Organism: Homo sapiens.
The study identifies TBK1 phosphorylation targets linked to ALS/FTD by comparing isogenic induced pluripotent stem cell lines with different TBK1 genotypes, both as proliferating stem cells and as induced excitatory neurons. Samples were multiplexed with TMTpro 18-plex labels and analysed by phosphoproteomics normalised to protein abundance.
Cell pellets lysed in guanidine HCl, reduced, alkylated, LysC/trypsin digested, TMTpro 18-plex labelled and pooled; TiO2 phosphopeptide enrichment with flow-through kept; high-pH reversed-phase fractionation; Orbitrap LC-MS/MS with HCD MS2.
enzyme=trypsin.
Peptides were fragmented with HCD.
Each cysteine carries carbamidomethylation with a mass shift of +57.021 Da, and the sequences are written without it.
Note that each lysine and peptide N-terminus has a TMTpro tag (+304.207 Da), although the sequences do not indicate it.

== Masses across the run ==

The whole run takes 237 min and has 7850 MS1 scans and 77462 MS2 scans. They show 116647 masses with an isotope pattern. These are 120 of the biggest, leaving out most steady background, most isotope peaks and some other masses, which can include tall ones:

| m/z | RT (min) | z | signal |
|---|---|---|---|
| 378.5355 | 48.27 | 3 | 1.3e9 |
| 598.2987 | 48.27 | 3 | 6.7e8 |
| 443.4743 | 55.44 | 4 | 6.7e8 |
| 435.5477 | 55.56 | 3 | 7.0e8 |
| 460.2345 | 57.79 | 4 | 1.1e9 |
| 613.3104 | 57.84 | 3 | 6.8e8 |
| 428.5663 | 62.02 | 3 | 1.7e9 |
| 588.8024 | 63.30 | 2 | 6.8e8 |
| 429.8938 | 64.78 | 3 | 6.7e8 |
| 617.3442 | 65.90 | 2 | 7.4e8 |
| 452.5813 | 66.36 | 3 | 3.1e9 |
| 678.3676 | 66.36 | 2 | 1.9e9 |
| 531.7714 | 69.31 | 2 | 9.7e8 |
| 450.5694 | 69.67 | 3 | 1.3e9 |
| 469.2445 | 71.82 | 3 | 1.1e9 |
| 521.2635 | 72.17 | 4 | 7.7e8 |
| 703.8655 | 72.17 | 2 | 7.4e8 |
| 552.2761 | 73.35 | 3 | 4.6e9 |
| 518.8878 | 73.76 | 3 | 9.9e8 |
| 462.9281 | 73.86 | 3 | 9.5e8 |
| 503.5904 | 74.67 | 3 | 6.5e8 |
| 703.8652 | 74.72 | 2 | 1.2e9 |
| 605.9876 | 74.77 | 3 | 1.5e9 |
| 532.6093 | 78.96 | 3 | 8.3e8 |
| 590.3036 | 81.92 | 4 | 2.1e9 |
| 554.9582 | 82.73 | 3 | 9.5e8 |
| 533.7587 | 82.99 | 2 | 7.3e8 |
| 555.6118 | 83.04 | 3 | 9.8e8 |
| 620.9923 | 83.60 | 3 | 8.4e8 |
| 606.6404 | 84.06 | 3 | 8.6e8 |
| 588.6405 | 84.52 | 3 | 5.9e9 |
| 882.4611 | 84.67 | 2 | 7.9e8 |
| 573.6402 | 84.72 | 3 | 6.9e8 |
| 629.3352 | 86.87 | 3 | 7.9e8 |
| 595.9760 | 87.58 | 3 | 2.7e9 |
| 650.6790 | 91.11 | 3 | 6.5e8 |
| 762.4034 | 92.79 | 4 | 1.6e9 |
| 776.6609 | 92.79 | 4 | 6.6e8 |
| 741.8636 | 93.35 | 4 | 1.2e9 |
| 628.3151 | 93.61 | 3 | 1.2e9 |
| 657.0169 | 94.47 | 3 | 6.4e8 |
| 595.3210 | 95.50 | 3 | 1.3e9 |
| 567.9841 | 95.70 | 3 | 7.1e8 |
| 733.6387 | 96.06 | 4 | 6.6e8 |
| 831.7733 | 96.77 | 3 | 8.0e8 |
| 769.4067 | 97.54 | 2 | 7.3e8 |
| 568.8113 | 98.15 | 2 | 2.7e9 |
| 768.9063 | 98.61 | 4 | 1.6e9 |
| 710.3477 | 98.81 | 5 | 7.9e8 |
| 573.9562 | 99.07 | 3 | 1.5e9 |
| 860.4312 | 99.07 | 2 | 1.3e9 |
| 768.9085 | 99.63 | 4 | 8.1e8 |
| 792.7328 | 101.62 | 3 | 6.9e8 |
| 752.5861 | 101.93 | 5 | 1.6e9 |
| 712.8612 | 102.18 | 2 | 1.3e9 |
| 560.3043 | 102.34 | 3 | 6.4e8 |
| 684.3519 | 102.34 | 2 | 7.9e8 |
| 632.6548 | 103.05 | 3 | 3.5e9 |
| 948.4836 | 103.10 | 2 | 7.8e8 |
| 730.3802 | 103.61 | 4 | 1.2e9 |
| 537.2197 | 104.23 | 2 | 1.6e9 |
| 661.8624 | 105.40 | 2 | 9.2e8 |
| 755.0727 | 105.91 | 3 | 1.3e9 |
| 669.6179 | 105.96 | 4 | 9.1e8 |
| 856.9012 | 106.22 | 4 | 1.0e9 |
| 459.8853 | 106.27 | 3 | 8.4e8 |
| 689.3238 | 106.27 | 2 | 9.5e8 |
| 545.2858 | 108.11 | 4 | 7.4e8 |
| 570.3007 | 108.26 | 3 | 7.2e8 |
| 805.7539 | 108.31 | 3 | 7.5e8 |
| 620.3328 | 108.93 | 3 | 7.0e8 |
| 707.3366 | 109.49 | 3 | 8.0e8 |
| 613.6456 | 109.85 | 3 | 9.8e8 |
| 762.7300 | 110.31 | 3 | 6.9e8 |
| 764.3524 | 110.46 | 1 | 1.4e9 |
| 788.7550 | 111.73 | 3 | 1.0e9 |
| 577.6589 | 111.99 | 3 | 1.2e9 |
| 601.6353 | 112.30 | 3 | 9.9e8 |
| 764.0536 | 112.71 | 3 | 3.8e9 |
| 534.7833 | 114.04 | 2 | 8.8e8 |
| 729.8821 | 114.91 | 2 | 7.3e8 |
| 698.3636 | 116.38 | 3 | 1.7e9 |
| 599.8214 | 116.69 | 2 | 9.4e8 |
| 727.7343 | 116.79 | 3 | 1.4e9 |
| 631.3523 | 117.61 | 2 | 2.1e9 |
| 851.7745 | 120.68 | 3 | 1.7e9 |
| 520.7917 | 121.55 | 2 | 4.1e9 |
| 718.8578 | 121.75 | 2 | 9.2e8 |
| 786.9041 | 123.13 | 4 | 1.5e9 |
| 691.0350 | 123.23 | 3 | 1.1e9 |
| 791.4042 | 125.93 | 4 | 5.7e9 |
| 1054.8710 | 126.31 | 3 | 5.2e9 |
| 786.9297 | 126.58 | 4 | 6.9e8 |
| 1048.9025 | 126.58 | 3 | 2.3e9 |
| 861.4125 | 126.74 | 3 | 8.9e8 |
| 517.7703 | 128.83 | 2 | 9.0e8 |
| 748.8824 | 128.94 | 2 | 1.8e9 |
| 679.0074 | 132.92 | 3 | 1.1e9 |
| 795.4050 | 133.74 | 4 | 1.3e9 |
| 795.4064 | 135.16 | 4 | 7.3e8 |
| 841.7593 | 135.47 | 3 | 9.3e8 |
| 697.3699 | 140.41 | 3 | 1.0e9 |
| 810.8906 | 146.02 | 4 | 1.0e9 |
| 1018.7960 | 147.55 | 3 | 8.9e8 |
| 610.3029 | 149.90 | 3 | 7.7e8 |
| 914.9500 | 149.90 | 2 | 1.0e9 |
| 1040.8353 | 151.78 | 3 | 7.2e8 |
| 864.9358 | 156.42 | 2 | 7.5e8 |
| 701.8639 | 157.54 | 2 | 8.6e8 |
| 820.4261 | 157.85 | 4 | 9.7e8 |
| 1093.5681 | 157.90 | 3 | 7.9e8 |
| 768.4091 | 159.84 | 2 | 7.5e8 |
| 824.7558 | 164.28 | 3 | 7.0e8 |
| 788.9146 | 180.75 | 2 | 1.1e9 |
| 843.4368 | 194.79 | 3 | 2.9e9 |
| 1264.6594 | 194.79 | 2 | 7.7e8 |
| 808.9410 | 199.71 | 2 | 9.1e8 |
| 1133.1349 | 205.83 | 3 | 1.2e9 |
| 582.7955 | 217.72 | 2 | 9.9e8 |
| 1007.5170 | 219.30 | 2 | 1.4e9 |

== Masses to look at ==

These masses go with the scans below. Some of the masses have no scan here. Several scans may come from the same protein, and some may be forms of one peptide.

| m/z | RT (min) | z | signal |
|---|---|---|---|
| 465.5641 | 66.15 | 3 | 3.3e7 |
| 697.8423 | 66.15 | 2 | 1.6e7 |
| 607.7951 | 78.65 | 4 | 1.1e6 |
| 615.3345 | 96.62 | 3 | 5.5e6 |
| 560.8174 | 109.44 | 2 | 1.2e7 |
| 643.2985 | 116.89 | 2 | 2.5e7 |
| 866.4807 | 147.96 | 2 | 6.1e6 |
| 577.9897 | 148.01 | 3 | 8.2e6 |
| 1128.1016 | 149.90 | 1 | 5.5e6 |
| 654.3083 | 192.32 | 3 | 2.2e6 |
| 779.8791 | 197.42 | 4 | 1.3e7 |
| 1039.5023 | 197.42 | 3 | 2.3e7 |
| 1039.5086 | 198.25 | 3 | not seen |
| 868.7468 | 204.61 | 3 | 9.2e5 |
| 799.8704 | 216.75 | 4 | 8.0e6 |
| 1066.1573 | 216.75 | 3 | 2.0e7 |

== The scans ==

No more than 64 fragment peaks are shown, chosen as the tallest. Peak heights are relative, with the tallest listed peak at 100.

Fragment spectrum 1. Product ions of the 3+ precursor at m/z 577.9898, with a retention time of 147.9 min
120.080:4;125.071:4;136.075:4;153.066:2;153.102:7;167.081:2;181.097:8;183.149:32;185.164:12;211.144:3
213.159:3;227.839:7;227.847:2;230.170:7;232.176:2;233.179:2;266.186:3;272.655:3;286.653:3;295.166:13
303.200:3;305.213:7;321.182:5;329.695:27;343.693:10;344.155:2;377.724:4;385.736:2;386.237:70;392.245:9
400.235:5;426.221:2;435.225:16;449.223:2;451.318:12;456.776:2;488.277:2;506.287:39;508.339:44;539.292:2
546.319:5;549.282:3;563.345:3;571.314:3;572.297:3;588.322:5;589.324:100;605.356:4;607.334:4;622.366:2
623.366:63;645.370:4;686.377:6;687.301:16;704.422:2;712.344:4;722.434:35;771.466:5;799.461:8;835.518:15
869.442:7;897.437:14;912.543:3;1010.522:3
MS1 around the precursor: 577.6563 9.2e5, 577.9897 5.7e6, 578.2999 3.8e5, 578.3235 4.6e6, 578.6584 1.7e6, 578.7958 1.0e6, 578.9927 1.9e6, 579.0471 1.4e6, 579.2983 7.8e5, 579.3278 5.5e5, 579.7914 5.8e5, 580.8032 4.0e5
Ranked matches:
#1 SNT[+79.9663]PILVDGK	0.99
From: Glucose-6-phosphate isomerase (GPI, P06744)
Peak assignments: 183.15 [int(PI-CO)]; 185.16 [int(LV-CO)]; 211.14 [int(PI)]; 213.16 [int(LV)]; 305.21 [intact tag]; 392.25 [b1]; 451.32 [y1]; 488.28 [b2-H2O]; 506.29 [b2]; 508.34 [y2]; 589.32 [b3-H3PO4]; 605.36 [y3-H2O]; 623.37 [y3]; 686.38 [b4-H3PO4]; 687.30 [b3]; 704.42 [y4-H2O]; 722.43 [y4]; 799.46 [b5-H3PO4]; 835.52 [y5]; 869.44 [a5]; 897.44 [b5]; 912.54 [b6-H3PO4]; 1010.52 [b6]

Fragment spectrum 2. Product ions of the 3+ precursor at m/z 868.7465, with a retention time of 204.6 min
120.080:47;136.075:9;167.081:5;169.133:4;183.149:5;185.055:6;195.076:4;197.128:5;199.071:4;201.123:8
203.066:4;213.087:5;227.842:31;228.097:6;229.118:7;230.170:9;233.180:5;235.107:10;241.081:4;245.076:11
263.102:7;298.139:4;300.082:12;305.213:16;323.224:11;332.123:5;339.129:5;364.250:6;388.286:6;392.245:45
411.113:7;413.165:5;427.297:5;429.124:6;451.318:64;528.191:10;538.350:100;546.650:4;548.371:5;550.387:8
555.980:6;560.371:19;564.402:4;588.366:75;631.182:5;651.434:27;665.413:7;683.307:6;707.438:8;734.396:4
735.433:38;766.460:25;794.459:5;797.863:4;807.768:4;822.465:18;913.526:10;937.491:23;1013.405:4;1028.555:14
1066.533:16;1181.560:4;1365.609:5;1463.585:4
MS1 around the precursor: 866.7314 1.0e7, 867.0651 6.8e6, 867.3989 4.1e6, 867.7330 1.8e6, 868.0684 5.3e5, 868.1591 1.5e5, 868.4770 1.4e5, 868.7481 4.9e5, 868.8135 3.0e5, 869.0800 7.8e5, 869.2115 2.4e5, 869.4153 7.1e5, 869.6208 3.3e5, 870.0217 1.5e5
Ranked matches:
#1 SPVFSDEDS[+79.9663]DLDFDISK	0.99
From: U3 small nucleolar ribonucleoprotein protein MPP10 (MPHOSPH10, O00566)
Peak assignments: 120.08 [imm. F]; 169.13 [int(PV-CO)]; 185.06 [int(SD-H2O)]; 197.13 [int(PV)]; 201.12 [int(IS)]; 203.07 [int(SD)]; 229.12 [int(DL)]; 235.11 [int(FS)]; 245.08 [int(DE)]; 263.10 [int(DF)]; 305.21 [intact tag]; 364.25 [a1]; 392.25 [b1]; 451.32 [y1]; 538.35 [y2]; 560.37 [a3]; 588.37 [b3]; 651.43 [y3]; 707.44 [a4]; 735.43 [b4]; 766.46 [y4]; 822.47 [b5]; 913.53 [y5]; 937.49 [b6]; 1028.56 [y6]; 1066.53 [b7]; 1181.56 [b8]; 1365.61 [b10-H3PO4]; 1463.59 [b10]

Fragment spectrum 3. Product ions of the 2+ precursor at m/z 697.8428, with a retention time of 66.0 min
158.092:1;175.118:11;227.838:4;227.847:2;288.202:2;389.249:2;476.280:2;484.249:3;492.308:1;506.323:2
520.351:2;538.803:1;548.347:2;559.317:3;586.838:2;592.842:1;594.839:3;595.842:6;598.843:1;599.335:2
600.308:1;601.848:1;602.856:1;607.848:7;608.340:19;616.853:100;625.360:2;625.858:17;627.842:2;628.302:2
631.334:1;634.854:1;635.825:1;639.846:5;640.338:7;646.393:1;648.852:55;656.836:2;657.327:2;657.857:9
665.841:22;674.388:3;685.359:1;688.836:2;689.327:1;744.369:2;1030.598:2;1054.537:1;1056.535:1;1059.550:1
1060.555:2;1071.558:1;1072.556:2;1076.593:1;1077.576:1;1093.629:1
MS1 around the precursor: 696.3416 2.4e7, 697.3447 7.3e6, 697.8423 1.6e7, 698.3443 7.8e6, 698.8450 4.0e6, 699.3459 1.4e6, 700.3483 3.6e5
Ranked matches:
#1 SRGS[+79.9663]M[+15.9949]STLR	0.80
#2 S[+79.9663]RGSM[+15.9949]STLR	0.15
Localization is not certain.
From: Arginine-glutamic acid dipeptide repeats protein (RERE, Q9P2R6)
Peak assignments for the leading candidate: 158.09 [y1-NH3]; 175.12 [y1]; 288.20 [y2]; 389.25 [y3]; 476.28 [y4]; 520.35 [a2]; 548.35 [b2]; 559.32 [y5-CH4SO]; 648.85 [precursor-H3PO4++]; 665.84 [precursor-CH4SO++]; 674.39 [b4-H3PO4]; 688.84 [precursor-H2O++]; 689.33 [precursor-NH3++]

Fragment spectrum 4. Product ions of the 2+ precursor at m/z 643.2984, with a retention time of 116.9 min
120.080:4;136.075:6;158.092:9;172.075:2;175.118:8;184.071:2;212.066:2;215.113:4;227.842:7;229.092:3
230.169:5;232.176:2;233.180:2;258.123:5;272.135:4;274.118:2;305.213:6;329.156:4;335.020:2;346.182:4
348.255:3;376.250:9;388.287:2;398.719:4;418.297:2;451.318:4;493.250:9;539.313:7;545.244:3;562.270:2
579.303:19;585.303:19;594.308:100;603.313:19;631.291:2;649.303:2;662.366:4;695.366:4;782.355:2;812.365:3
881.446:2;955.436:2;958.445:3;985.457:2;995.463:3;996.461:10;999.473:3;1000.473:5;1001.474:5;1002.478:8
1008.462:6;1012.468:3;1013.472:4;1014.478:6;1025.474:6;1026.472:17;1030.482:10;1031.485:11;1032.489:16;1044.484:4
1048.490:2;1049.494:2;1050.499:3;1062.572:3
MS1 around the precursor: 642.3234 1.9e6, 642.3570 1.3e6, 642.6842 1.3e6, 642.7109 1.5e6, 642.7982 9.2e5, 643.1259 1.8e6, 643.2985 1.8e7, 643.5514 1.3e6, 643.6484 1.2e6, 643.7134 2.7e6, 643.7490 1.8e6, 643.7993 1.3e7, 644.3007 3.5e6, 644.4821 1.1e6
Ranked matches:
#1 AYSS[+79.9663]FGGGR	0.85
#2 AYS[+79.9663]SFGGGR	0.15
Localization is not certain.
From: Eukaryotic translation initiation factor 4H (EIF4H, Q15056)
Peak assignments for the leading candidate: 120.08 [imm. F]; 136.08 [imm. Y]; 158.09 [y1-NH3]; 175.12 [y1]; 215.11 [y2-NH3]; 272.14 [y3-NH3]; 305.21 [intact tag]; 329.16 [y4-NH3]; 346.18 [y4]; 348.26 [a1]; 376.25 [b1]; 493.25 [y5]; 539.31 [b2]; 562.27 [y6-H3PO4]; 594.31 [precursor-H3PO4++]; 649.30 [y7-H3PO4]; 695.37 [b4-H3PO4]; 812.37 [y8-H3PO4]

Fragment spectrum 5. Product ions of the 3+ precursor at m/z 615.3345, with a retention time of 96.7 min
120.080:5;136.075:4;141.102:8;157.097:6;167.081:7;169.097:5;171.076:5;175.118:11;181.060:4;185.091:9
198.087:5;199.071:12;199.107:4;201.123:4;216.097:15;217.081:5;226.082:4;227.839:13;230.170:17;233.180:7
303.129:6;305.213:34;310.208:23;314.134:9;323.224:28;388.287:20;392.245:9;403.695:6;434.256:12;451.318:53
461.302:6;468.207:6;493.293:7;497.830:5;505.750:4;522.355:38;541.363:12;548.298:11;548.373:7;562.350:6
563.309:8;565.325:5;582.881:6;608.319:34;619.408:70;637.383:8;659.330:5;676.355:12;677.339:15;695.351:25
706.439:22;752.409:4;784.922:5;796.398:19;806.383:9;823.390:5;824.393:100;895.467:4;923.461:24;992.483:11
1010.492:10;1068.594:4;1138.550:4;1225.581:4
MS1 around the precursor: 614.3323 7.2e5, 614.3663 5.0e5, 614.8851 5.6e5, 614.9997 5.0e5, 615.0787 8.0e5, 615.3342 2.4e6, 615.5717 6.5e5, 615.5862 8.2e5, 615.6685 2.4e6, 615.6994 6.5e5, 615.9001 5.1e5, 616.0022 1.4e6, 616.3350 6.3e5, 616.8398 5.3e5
Ranked matches:
#1 STDSEVSQSPAK	0.99
From: CCR4-NOT transcription complex subunit 3 (CNOT3, O75175)
Peak assignments: 141.10 [int(PA-CO)]; 157.10 [int(SP-CO)]; 167.08 [int(SP-H2O)]; 169.10 [int(PA)]; 185.09 [int(SP)]; 198.09 [int(SQ-H2O)]; 199.07 [int(TD-H2O)]; 216.10 [int(SQ)]; 217.08 [int(TD)]; 303.13 [int(SQS)]; 305.21 [intact tag]; 310.21 [y3++]; 392.25 [b1]; 451.32 [y1]; 493.29 [b2]; 522.36 [y2]; 608.32 [b3]; 619.41 [y3]; 676.36 [y10++]; 677.34 [b4-H2O]; 695.35 [b4]; 706.44 [y4]; 796.40 [a5]; 806.38 [b5-H2O]; 824.39 [b5]; 895.47 [a6]; 923.46 [b6]; 992.48 [b7-H2O]; 1010.49 [b7]; 1138.55 [b8]; 1225.58 [b9]

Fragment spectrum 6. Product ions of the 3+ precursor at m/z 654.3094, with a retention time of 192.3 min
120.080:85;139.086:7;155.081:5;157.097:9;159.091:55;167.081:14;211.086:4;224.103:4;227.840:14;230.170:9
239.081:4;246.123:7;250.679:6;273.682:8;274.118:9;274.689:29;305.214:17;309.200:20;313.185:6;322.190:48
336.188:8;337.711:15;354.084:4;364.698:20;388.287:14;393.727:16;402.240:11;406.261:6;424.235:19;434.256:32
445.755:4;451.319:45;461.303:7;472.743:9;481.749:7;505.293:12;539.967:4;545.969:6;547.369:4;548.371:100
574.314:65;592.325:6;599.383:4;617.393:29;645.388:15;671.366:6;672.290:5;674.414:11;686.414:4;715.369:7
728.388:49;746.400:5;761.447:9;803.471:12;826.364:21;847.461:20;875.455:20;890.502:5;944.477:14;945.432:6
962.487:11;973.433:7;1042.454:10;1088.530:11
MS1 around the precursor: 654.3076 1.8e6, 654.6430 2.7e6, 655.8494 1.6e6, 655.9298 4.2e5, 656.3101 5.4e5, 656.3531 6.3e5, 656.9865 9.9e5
Ranked matches:
#1 EAS[+79.9663]PGFSWS[+79.9663]PK	0.99
From: Methylcytosine dioxygenase TET1 (TET1, Q8NFU7)
Peak assignments: 120.08 [imm. F]; 155.08 [int(PG)]; 159.09 [imm. W]; 246.12 [int(SW-CO)]; 274.12 [int(SW)]; 274.69 [y2++]; 305.21 [intact tag]; 309.20 [y3-H3PO4++]; 354.08 [int(WS[+79.9663])]; 402.24 [y4-H3PO4++]; 406.26 [a1]; 434.26 [b1]; 445.76 [y5-H3PO4++]; 451.32 [y1]; 505.29 [b2]; 548.37 [y2]; 574.31 [b3-H3PO4]; 617.39 [y3-H3PO4]; 671.37 [b4-H3PO4]; 672.29 [b3]; 715.37 [y3]; 728.39 [b5-H3PO4]; 803.47 [y4-H3PO4]; 826.36 [b5]; 875.46 [b6-H3PO4]; 890.50 [y5-H3PO4]; 945.43 [a6]; 962.49 [b7-H3PO4]; 973.43 [b6]; 1042.45 [b7-H2O]

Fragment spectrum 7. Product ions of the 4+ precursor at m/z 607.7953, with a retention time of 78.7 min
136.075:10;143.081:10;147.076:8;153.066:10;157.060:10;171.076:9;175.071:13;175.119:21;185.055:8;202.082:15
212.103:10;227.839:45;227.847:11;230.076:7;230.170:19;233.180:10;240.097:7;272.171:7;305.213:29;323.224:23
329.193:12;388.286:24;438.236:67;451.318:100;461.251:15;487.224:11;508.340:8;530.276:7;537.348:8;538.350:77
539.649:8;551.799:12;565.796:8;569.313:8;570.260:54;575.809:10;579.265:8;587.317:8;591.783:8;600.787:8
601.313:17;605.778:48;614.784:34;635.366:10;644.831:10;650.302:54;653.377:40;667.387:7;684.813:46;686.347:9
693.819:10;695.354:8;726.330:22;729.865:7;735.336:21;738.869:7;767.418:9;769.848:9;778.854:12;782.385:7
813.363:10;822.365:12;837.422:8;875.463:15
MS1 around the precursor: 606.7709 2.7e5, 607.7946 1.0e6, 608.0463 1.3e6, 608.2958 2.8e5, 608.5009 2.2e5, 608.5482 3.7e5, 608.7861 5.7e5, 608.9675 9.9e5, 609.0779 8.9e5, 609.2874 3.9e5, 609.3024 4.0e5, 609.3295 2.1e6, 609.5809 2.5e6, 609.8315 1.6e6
Ranked matches:
#1 SSGRNS[+79.9663]PSAASTSSNDSK	0.55
#2 S[+79.9663]SGRNSPSAASTSSNDSK	0.30
#3 SS[+79.9663]GRNSPSAASTSSNDSK	0.15
Localization is not certain.
From: Arginine-glutamic acid dipeptide repeats protein (RERE, Q9P2R6)
Peak assignments for the leading candidate: 143.08 [int(AA)]; 147.08 [int(SS-CO)]; 157.06 [int(SS-H2O)]; 175.07 [int(SS)]; 202.08 [int(SN)]; 230.08 [int(ND)]; 305.21 [intact tag]; 438.24 [b6-H3PO4++]; 451.32 [y1]; 487.22 [b6++]; 530.28 [b8-H3PO4++]; 538.35 [y2]; 565.80 [b9-H3PO4++]; 570.26 [b8-H2O++]; 579.27 [b8++]; 601.31 [b10-H3PO4++]; 605.78 [b9-H2O++]; 614.78 [b9++]; 635.37 [y3-H2O]; 644.83 [b11-H3PO4++]; 650.30 [b10++]; 653.38 [y3]; 684.81 [b11-H2O++]; 693.82 [b11++]; 695.35 [b12-H3PO4++]; 735.34 [b12-H2O++]; 738.87 [b13-H3PO4++]; 767.42 [y4]; 778.85 [b13-H2O++]; 782.39 [b14-H3PO4++]; 822.37 [b14-H2O++]; 837.42 [y5-NH3]; 875.46 [b6-H3PO4]

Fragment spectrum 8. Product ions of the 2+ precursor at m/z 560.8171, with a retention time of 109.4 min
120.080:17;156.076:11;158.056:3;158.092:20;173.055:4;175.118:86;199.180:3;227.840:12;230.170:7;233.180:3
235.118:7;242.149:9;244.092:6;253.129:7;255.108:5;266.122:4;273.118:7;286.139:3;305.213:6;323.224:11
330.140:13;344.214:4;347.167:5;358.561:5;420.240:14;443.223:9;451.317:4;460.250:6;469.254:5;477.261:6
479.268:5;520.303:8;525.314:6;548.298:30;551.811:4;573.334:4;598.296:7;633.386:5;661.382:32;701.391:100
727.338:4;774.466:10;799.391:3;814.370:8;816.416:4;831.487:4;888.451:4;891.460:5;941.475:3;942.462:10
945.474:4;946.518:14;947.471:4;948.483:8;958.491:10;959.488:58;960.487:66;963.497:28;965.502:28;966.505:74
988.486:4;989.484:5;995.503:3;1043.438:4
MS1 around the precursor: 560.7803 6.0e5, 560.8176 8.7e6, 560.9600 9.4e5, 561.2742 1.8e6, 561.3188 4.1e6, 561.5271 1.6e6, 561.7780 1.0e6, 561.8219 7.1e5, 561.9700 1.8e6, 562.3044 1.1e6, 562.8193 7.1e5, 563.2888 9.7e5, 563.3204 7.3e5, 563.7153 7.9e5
Ranked matches:
#1 DGALLGDR	0.99
From: Eukaryotic translation initiation factor 4H (EIF4H, Q15056)
Peak assignments: 158.09 [y1-NH3]; 173.06 [int(GD)]; 175.12 [y1]; 242.15 [int(GAL)]; 273.12 [y2-NH3]; 286.14 [int(LGD)]; 305.21 [intact tag]; 330.14 [y3-NH3]; 347.17 [y3]; 420.24 [b1]; 443.22 [y4-NH3]; 460.25 [y4]; 477.26 [b2]; 520.30 [a3]; 548.30 [b3]; 551.81 [precursor-H2O++]; 573.33 [y5]; 633.39 [a4]; 661.38 [b4]; 701.39 [y7]; 774.47 [b5]; 831.49 [b6]; 946.52 [b7]

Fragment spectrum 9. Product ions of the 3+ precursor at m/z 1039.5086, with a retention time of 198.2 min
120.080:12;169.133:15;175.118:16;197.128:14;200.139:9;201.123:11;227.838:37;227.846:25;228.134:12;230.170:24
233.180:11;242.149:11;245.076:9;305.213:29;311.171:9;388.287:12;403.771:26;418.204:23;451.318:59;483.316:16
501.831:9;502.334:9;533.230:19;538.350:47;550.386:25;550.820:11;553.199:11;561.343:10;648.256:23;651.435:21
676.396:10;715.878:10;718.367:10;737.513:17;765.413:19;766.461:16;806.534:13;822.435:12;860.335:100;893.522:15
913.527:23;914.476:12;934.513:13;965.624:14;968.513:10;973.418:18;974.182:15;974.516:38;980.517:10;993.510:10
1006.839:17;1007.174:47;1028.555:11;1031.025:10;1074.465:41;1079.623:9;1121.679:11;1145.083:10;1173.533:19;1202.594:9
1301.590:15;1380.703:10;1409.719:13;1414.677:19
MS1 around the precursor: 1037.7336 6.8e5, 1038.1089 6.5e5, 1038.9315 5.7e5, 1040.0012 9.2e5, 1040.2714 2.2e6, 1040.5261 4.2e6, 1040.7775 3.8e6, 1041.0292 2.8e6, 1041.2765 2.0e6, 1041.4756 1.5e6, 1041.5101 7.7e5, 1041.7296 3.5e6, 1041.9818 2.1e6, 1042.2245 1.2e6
Compared with scan 2, this peptide measures about 512.29 Da heavier. The peaks in common include that scan's y1, y2, y3, y4, y5 and y6.
Ranked matches:
#1 KS[+79.9663]PVFSDEDS[+79.9663]DLDFDISK	0.85
#2 KS[+79.9663]PVFS[+79.9663]DEDSDLDFDISK	0.05
Localization is not certain.
From: U3 small nucleolar ribonucleoprotein protein MPP10 (MPHOSPH10, O00566)
Peak assignments for the leading candidate: 120.08 [imm. F]; 305.21 [intact tag]; 403.77 [b2-H3PO4++]; 451.32 [y1]; 501.83 [b4-H3PO4++]; 502.33 [b4-H3PO4++ iso1]; 538.35 [y2]; 550.82 [b4++]; 651.44 [y3]; 676.40 [b7-H3PO4++]; 737.51 [b1]; 766.46 [y4]; 806.53 [b2-H3PO4]; 913.53 [y5]; 1006.84 [precursor-H3PO4+++]; 1007.17 [precursor-H3PO4+++ iso1]; 1028.56 [y6]

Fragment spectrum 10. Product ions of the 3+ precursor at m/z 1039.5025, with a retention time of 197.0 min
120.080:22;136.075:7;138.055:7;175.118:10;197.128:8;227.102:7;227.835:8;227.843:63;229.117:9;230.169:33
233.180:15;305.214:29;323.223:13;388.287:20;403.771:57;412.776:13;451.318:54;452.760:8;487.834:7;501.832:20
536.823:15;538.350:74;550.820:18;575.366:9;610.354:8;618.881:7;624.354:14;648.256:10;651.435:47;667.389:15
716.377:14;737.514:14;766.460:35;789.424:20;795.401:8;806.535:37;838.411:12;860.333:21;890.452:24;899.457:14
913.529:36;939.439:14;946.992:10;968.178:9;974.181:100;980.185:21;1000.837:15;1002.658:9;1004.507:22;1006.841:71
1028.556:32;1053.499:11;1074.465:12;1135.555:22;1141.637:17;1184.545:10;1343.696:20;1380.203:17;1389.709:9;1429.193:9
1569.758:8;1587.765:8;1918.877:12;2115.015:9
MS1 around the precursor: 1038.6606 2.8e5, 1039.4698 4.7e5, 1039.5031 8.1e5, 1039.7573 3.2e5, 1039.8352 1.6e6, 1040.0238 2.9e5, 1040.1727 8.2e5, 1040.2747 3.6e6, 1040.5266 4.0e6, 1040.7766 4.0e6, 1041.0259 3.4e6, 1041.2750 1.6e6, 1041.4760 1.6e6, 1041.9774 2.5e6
Same precursor as scan 9. A modification may sit on another residue here, which would move the fragments between the two sites. Recurring here: that scan's b1, b4++, y1, y2, y3, y4, y5 and y6.
Ranked matches:
#1 KS[+79.9663]PVFS[+79.9663]DEDSDLDFDISK	0.99
From: U3 small nucleolar ribonucleoprotein protein MPP10 (MPHOSPH10, O00566)
Peak assignments: 120.08 [imm. F]; 197.13 [int(PV)]; 229.12 [int(DL)]; 305.21 [intact tag]; 403.77 [b2-H3PO4++]; 451.32 [y1]; 452.76 [b2++]; 501.83 [b4-H3PO4++]; 538.35 [y2]; 550.82 [b4++]; 575.37 [b5-H3PO4++]; 624.35 [b5++]; 651.44 [y3]; 716.38 [b7-H3PO4++]; 737.51 [b1]; 766.46 [y4]; 806.54 [b2-H3PO4]; 838.41 [b9-H3PO4++]; 913.53 [y5]; 939.44 [b11-H3PO4++]; 1002.66 [b4-H3PO4]; 1006.84 [precursor-H3PO4+++]; 1028.56 [y6]; 1053.50 [b13-H3PO4++]; 1141.64 [y7]; 1184.55 [b15-H3PO4++]; 1343.70 [y9]; 1569.76 [y11-H2O]; 1587.77 [y11]; 1918.88 [y14-H3PO4]; 2115.02 [y16-H3PO4]

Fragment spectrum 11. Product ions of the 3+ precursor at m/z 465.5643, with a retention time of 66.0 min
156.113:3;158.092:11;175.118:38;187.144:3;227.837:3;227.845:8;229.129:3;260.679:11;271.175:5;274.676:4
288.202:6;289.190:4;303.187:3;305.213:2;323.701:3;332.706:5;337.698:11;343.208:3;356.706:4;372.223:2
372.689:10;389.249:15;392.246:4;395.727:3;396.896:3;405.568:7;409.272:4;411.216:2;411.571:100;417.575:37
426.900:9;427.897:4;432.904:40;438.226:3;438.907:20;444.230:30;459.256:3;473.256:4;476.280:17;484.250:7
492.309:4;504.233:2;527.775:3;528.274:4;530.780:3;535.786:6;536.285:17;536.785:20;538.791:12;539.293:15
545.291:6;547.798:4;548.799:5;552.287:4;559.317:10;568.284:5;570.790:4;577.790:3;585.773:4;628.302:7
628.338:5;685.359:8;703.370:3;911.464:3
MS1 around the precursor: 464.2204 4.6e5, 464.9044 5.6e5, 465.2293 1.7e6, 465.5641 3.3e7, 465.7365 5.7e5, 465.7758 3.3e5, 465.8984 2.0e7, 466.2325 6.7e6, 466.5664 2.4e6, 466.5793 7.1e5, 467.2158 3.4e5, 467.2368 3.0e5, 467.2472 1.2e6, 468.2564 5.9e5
Ranked matches:
#1 SRGS[+79.9663]M[+15.9949]STLR	0.99
From: Arginine-glutamic acid dipeptide repeats protein (RERE, Q9P2R6)
Peak assignments: 158.09 [y1-NH3]; 175.12 [y1]; 271.18 [y2-NH3]; 274.68 [b2++]; 288.20 [y2]; 303.19 [b3++]; 305.21 [intact tag]; 337.70 [b4-H3PO4++]; 372.22 [y3-NH3]; 389.25 [y3]; 392.25 [b1]; 411.22 [b5-H3PO4++]; 432.90 [precursor-H3PO4+++]; 444.23 [precursor-CH4SO+++]; 459.26 [y4-NH3]; 476.28 [y4]; 559.32 [y5-CH4SO]

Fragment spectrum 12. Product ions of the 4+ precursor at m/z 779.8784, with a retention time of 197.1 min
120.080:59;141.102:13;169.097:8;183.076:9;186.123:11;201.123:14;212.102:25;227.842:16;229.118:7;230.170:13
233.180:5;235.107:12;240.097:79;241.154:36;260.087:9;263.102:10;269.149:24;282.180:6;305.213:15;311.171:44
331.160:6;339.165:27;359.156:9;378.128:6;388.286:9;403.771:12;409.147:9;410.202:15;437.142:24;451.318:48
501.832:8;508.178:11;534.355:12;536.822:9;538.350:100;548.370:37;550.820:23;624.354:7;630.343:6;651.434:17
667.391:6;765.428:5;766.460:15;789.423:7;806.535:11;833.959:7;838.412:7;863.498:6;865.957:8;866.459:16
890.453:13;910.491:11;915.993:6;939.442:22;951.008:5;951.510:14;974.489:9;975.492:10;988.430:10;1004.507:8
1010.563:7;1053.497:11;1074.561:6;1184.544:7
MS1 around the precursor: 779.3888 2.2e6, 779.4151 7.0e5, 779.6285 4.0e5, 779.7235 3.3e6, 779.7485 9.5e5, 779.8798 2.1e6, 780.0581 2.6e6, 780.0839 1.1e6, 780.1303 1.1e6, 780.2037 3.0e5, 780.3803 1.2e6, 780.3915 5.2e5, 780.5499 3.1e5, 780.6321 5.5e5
Same neutral mass as scan 10, at another charge and at about the same time. Shared peaks include scan 10's b4++, b5++, y1, y2, y3 and y4.
Ranked matches:
#1 KS[+79.9663]PVFS[+79.9663]DEDSDLDFDISK	0.90
#2 KS[+79.9663]PVFSDEDS[+79.9663]DLDFDISK	0.05
Localization is not certain.
From: U3 small nucleolar ribonucleoprotein protein MPP10 (MPHOSPH10, O00566)
Peak assignments for the leading candidate: 120.08 [imm. F]; 305.21 [intact tag]; 378.13 [int(DFD)]; 403.77 [b2-H3PO4++]; 451.32 [y1]; 501.83 [b4-H3PO4++]; 538.35 [y2]; 550.82 [b4++]; 624.35 [b5++]; 651.43 [y3]; 766.46 [y4]; 806.54 [b2-H3PO4]; 838.41 [b9-H3PO4++]; 939.44 [b11-H3PO4++]; 988.43 [b11++]; 1053.50 [b13-H3PO4++]; 1184.54 [b15-H3PO4++]

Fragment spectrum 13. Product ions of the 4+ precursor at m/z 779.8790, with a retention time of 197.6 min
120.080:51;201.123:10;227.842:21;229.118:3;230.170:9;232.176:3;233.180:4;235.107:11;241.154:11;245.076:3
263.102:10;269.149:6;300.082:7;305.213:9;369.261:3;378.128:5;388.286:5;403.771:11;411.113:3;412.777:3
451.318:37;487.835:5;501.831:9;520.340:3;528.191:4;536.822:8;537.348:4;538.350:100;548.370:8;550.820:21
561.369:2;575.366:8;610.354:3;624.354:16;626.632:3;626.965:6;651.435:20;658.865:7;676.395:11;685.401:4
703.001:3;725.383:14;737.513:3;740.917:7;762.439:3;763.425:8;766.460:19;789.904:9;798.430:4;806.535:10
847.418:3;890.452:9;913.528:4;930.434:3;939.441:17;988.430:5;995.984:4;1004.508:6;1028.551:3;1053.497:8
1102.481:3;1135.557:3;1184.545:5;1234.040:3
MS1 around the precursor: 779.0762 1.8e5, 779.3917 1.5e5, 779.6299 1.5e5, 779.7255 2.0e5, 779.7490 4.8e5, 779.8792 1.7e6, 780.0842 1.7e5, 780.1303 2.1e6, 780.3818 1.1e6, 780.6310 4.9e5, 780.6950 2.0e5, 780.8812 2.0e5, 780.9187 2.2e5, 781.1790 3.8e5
The same neutral mass as scan 10, in a different charge state. A modification may sit on another residue here, which would move the fragments between the two sites. The peaks in common include scan 10's b4++, b5++, y1, y2, y3, y4, y5 and y6.
Ranked matches:
#1 KS[+79.9663]PVFSDEDS[+79.9663]DLDFDISK	0.99
From: U3 small nucleolar ribonucleoprotein protein MPP10 (MPHOSPH10, O00566)
Peak assignments: 120.08 [imm. F]; 201.12 [int(IS)]; 229.12 [int(DL)]; 235.11 [int(FS)]; 245.08 [int(DE)]; 263.10 [int(DF)]; 305.21 [intact tag]; 369.26 [b1++]; 378.13 [int(DFD)]; 403.77 [b2-H3PO4++]; 451.32 [y1]; 501.83 [b4-H3PO4++]; 520.34 [y2-H2O]; 538.35 [y2]; 550.82 [b4++]; 575.37 [b5-H3PO4++]; 624.35 [b5++]; 651.44 [y3]; 658.87 [b6-H2O++]; 676.40 [b7-H3PO4++]; 725.38 [b7++]; 737.51 [b1]; 740.92 [b8-H3PO4++]; 766.46 [y4]; 789.90 [b8++]; 798.43 [b9-H3PO4++]; 806.54 [b2-H3PO4]; 847.42 [b9++]; 913.53 [y5]; 939.44 [b11-H3PO4++]; 988.43 [b11++]; 995.98 [b12-H3PO4++]; 1028.55 [y6]; 1053.50 [b13-H3PO4++]; 1102.48 [b13++]; 1184.55 [b15-H3PO4++]

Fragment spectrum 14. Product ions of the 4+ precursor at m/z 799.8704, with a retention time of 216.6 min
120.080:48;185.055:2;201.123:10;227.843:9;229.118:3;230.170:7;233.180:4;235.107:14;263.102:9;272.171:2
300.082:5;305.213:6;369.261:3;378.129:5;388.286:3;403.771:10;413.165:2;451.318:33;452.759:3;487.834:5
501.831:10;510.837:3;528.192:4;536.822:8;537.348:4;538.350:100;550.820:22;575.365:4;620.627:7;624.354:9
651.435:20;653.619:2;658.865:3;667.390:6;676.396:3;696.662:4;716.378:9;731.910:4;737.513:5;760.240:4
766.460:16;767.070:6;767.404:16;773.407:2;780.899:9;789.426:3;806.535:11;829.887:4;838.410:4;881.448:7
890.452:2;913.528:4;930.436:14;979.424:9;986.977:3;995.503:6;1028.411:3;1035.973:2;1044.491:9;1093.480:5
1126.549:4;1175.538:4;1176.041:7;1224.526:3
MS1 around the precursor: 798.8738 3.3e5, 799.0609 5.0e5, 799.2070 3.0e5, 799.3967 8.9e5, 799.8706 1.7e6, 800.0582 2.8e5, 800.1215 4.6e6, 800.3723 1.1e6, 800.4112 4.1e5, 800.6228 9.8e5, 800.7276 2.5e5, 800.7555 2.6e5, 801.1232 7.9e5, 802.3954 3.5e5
Relative to scan 9, this peptide measures about 79.95 Da heavier. Recurring here: scan 9's b1, b4++, y1, y2, y3, y4 and y5.
Ranked matches:
#1 KS[+79.9663]PVFS[+79.9663]DEDS[+79.9663]DLDFDISK	0.99
From: U3 small nucleolar ribonucleoprotein protein MPP10 (MPHOSPH10, O00566)
Peak assignments: 120.08 [imm. F]; 201.12 [int(IS)]; 229.12 [int(DL)]; 235.11 [int(DF-CO)]; 263.10 [int(DF)]; 305.21 [intact tag]; 369.26 [b1++]; 378.13 [int(DFD)]; 403.77 [b2-H3PO4++]; 451.32 [y1]; 452.76 [b2++]; 501.83 [b4-H3PO4++]; 538.35 [y2]; 550.82 [b4++]; 575.37 [b5-H3PO4++]; 624.35 [b5++]; 651.44 [y3]; 658.87 [b6-H3PO4++]; 716.38 [b7-H3PO4++]; 737.51 [b1]; 766.46 [y4]; 780.90 [b8-H3PO4++]; 806.54 [b2-H3PO4]; 829.89 [b8++]; 838.41 [b9-H3PO4++]; 913.53 [y5]; 979.42 [b11-H3PO4++]; 1028.41 [b11++]; 1035.97 [b12-H3PO4++]; 1093.48 [b13-H3PO4++]; 1224.53 [b15-H3PO4++]

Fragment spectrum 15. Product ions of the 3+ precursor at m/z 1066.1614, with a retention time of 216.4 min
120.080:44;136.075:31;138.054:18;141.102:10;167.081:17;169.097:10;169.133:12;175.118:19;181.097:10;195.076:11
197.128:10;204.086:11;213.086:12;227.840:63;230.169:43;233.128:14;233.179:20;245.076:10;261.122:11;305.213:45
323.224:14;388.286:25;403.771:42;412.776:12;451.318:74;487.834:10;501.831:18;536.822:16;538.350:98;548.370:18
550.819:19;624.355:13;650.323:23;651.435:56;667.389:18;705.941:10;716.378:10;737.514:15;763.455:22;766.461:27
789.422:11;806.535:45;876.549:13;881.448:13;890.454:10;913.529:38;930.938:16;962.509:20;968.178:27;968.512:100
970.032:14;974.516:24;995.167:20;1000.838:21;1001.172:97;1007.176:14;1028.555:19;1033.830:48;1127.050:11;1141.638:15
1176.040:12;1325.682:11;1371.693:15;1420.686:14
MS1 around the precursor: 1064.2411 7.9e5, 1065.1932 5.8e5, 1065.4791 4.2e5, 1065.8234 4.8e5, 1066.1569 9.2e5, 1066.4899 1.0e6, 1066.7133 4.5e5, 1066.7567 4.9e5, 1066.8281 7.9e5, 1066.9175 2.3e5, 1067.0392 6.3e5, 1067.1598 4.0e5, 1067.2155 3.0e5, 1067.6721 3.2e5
Same neutral mass as scan 14, at another charge and at about the same time. Shared peaks include scan 14's b1, b4++, b5++, y1, y2, y3, y4 and y5.
Ranked matches:
#1 KS[+79.9663]PVFS[+79.9663]DEDS[+79.9663]DLDFDISK	0.99
From: U3 small nucleolar ribonucleoprotein protein MPP10 (MPHOSPH10, O00566)
Peak assignments: 120.08 [imm. F]; 305.21 [intact tag]; 403.77 [b2-H3PO4++]; 451.32 [y1]; 501.83 [b4-H3PO4++]; 538.35 [y2]; 550.82 [b4++]; 624.36 [b5++]; 651.44 [y3]; 716.38 [b7-H3PO4++]; 737.51 [b1]; 766.46 [y4]; 806.54 [b2-H3PO4]; 913.53 [y5]; 1028.56 [y6]; 1141.64 [y7]; 1325.68 [y9-H3PO4]

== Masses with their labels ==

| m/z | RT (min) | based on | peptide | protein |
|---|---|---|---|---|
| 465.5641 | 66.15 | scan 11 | SRGS[+79.9663]M[+15.9949]STLR | RERE |
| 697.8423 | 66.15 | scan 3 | SRGS[+79.9663]M[+15.9949]STLR (site uncertain) | RERE |
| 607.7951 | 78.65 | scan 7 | SSGRNS[+79.9663]PSAASTSSNDSK (site uncertain) | RERE |
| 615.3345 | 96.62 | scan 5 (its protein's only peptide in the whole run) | STDSEVSQSPAK | CNOT3 (rests on one peptide) |
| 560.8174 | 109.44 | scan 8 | DGALLGDR | EIF4H |
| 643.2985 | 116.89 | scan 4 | AYSS[+79.9663]FGGGR (site uncertain) | EIF4H |
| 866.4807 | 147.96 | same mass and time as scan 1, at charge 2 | SNT[+79.9663]PILVDGK | GPI |
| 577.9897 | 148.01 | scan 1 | SNT[+79.9663]PILVDGK | GPI |
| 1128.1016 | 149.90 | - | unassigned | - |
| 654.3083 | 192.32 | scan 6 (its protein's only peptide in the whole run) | EAS[+79.9663]PGFSWS[+79.9663]PK | TET1 (rests on one peptide) |
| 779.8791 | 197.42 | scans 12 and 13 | KS[+79.9663]PVFSDEDS[+79.9663]DLDFDISK | MPHOSPH10 |
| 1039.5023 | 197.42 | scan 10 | KS[+79.9663]PVFS[+79.9663]DEDSDLDFDISK | MPHOSPH10 |
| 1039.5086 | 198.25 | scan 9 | KS[+79.9663]PVFSDEDS[+79.9663]DLDFDISK (site uncertain) | MPHOSPH10 |
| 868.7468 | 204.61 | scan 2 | SPVFSDEDS[+79.9663]DLDFDISK | MPHOSPH10 |
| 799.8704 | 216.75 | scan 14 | KS[+79.9663]PVFS[+79.9663]DEDS[+79.9663]DLDFDISK | MPHOSPH10 |
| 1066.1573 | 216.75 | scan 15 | KS[+79.9663]PVFS[+79.9663]DEDS[+79.9663]DLDFDISK | MPHOSPH10 |

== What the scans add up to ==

- Scans 2, 9, 10, 12, 13, 14 and 15: 2 peptides of U3 small nucleolar ribonucleoprotein protein MPP10 (MPHOSPH10, O00566). These scans cover residues 162-179 of its 681 residues.
- Scans 3, 7 and 11: 2 peptides of Arginine-glutamic acid dipeptide repeats protein (RERE, Q9P2R6). These scans cover residues 577-585 and 608-625 of its 1566 residues.
- Scans 4 and 8: 2 peptides of Eukaryotic translation initiation factor 4H (EIF4H, Q15056). These scans cover residues 11-19 and 102-109 of its 248 residues.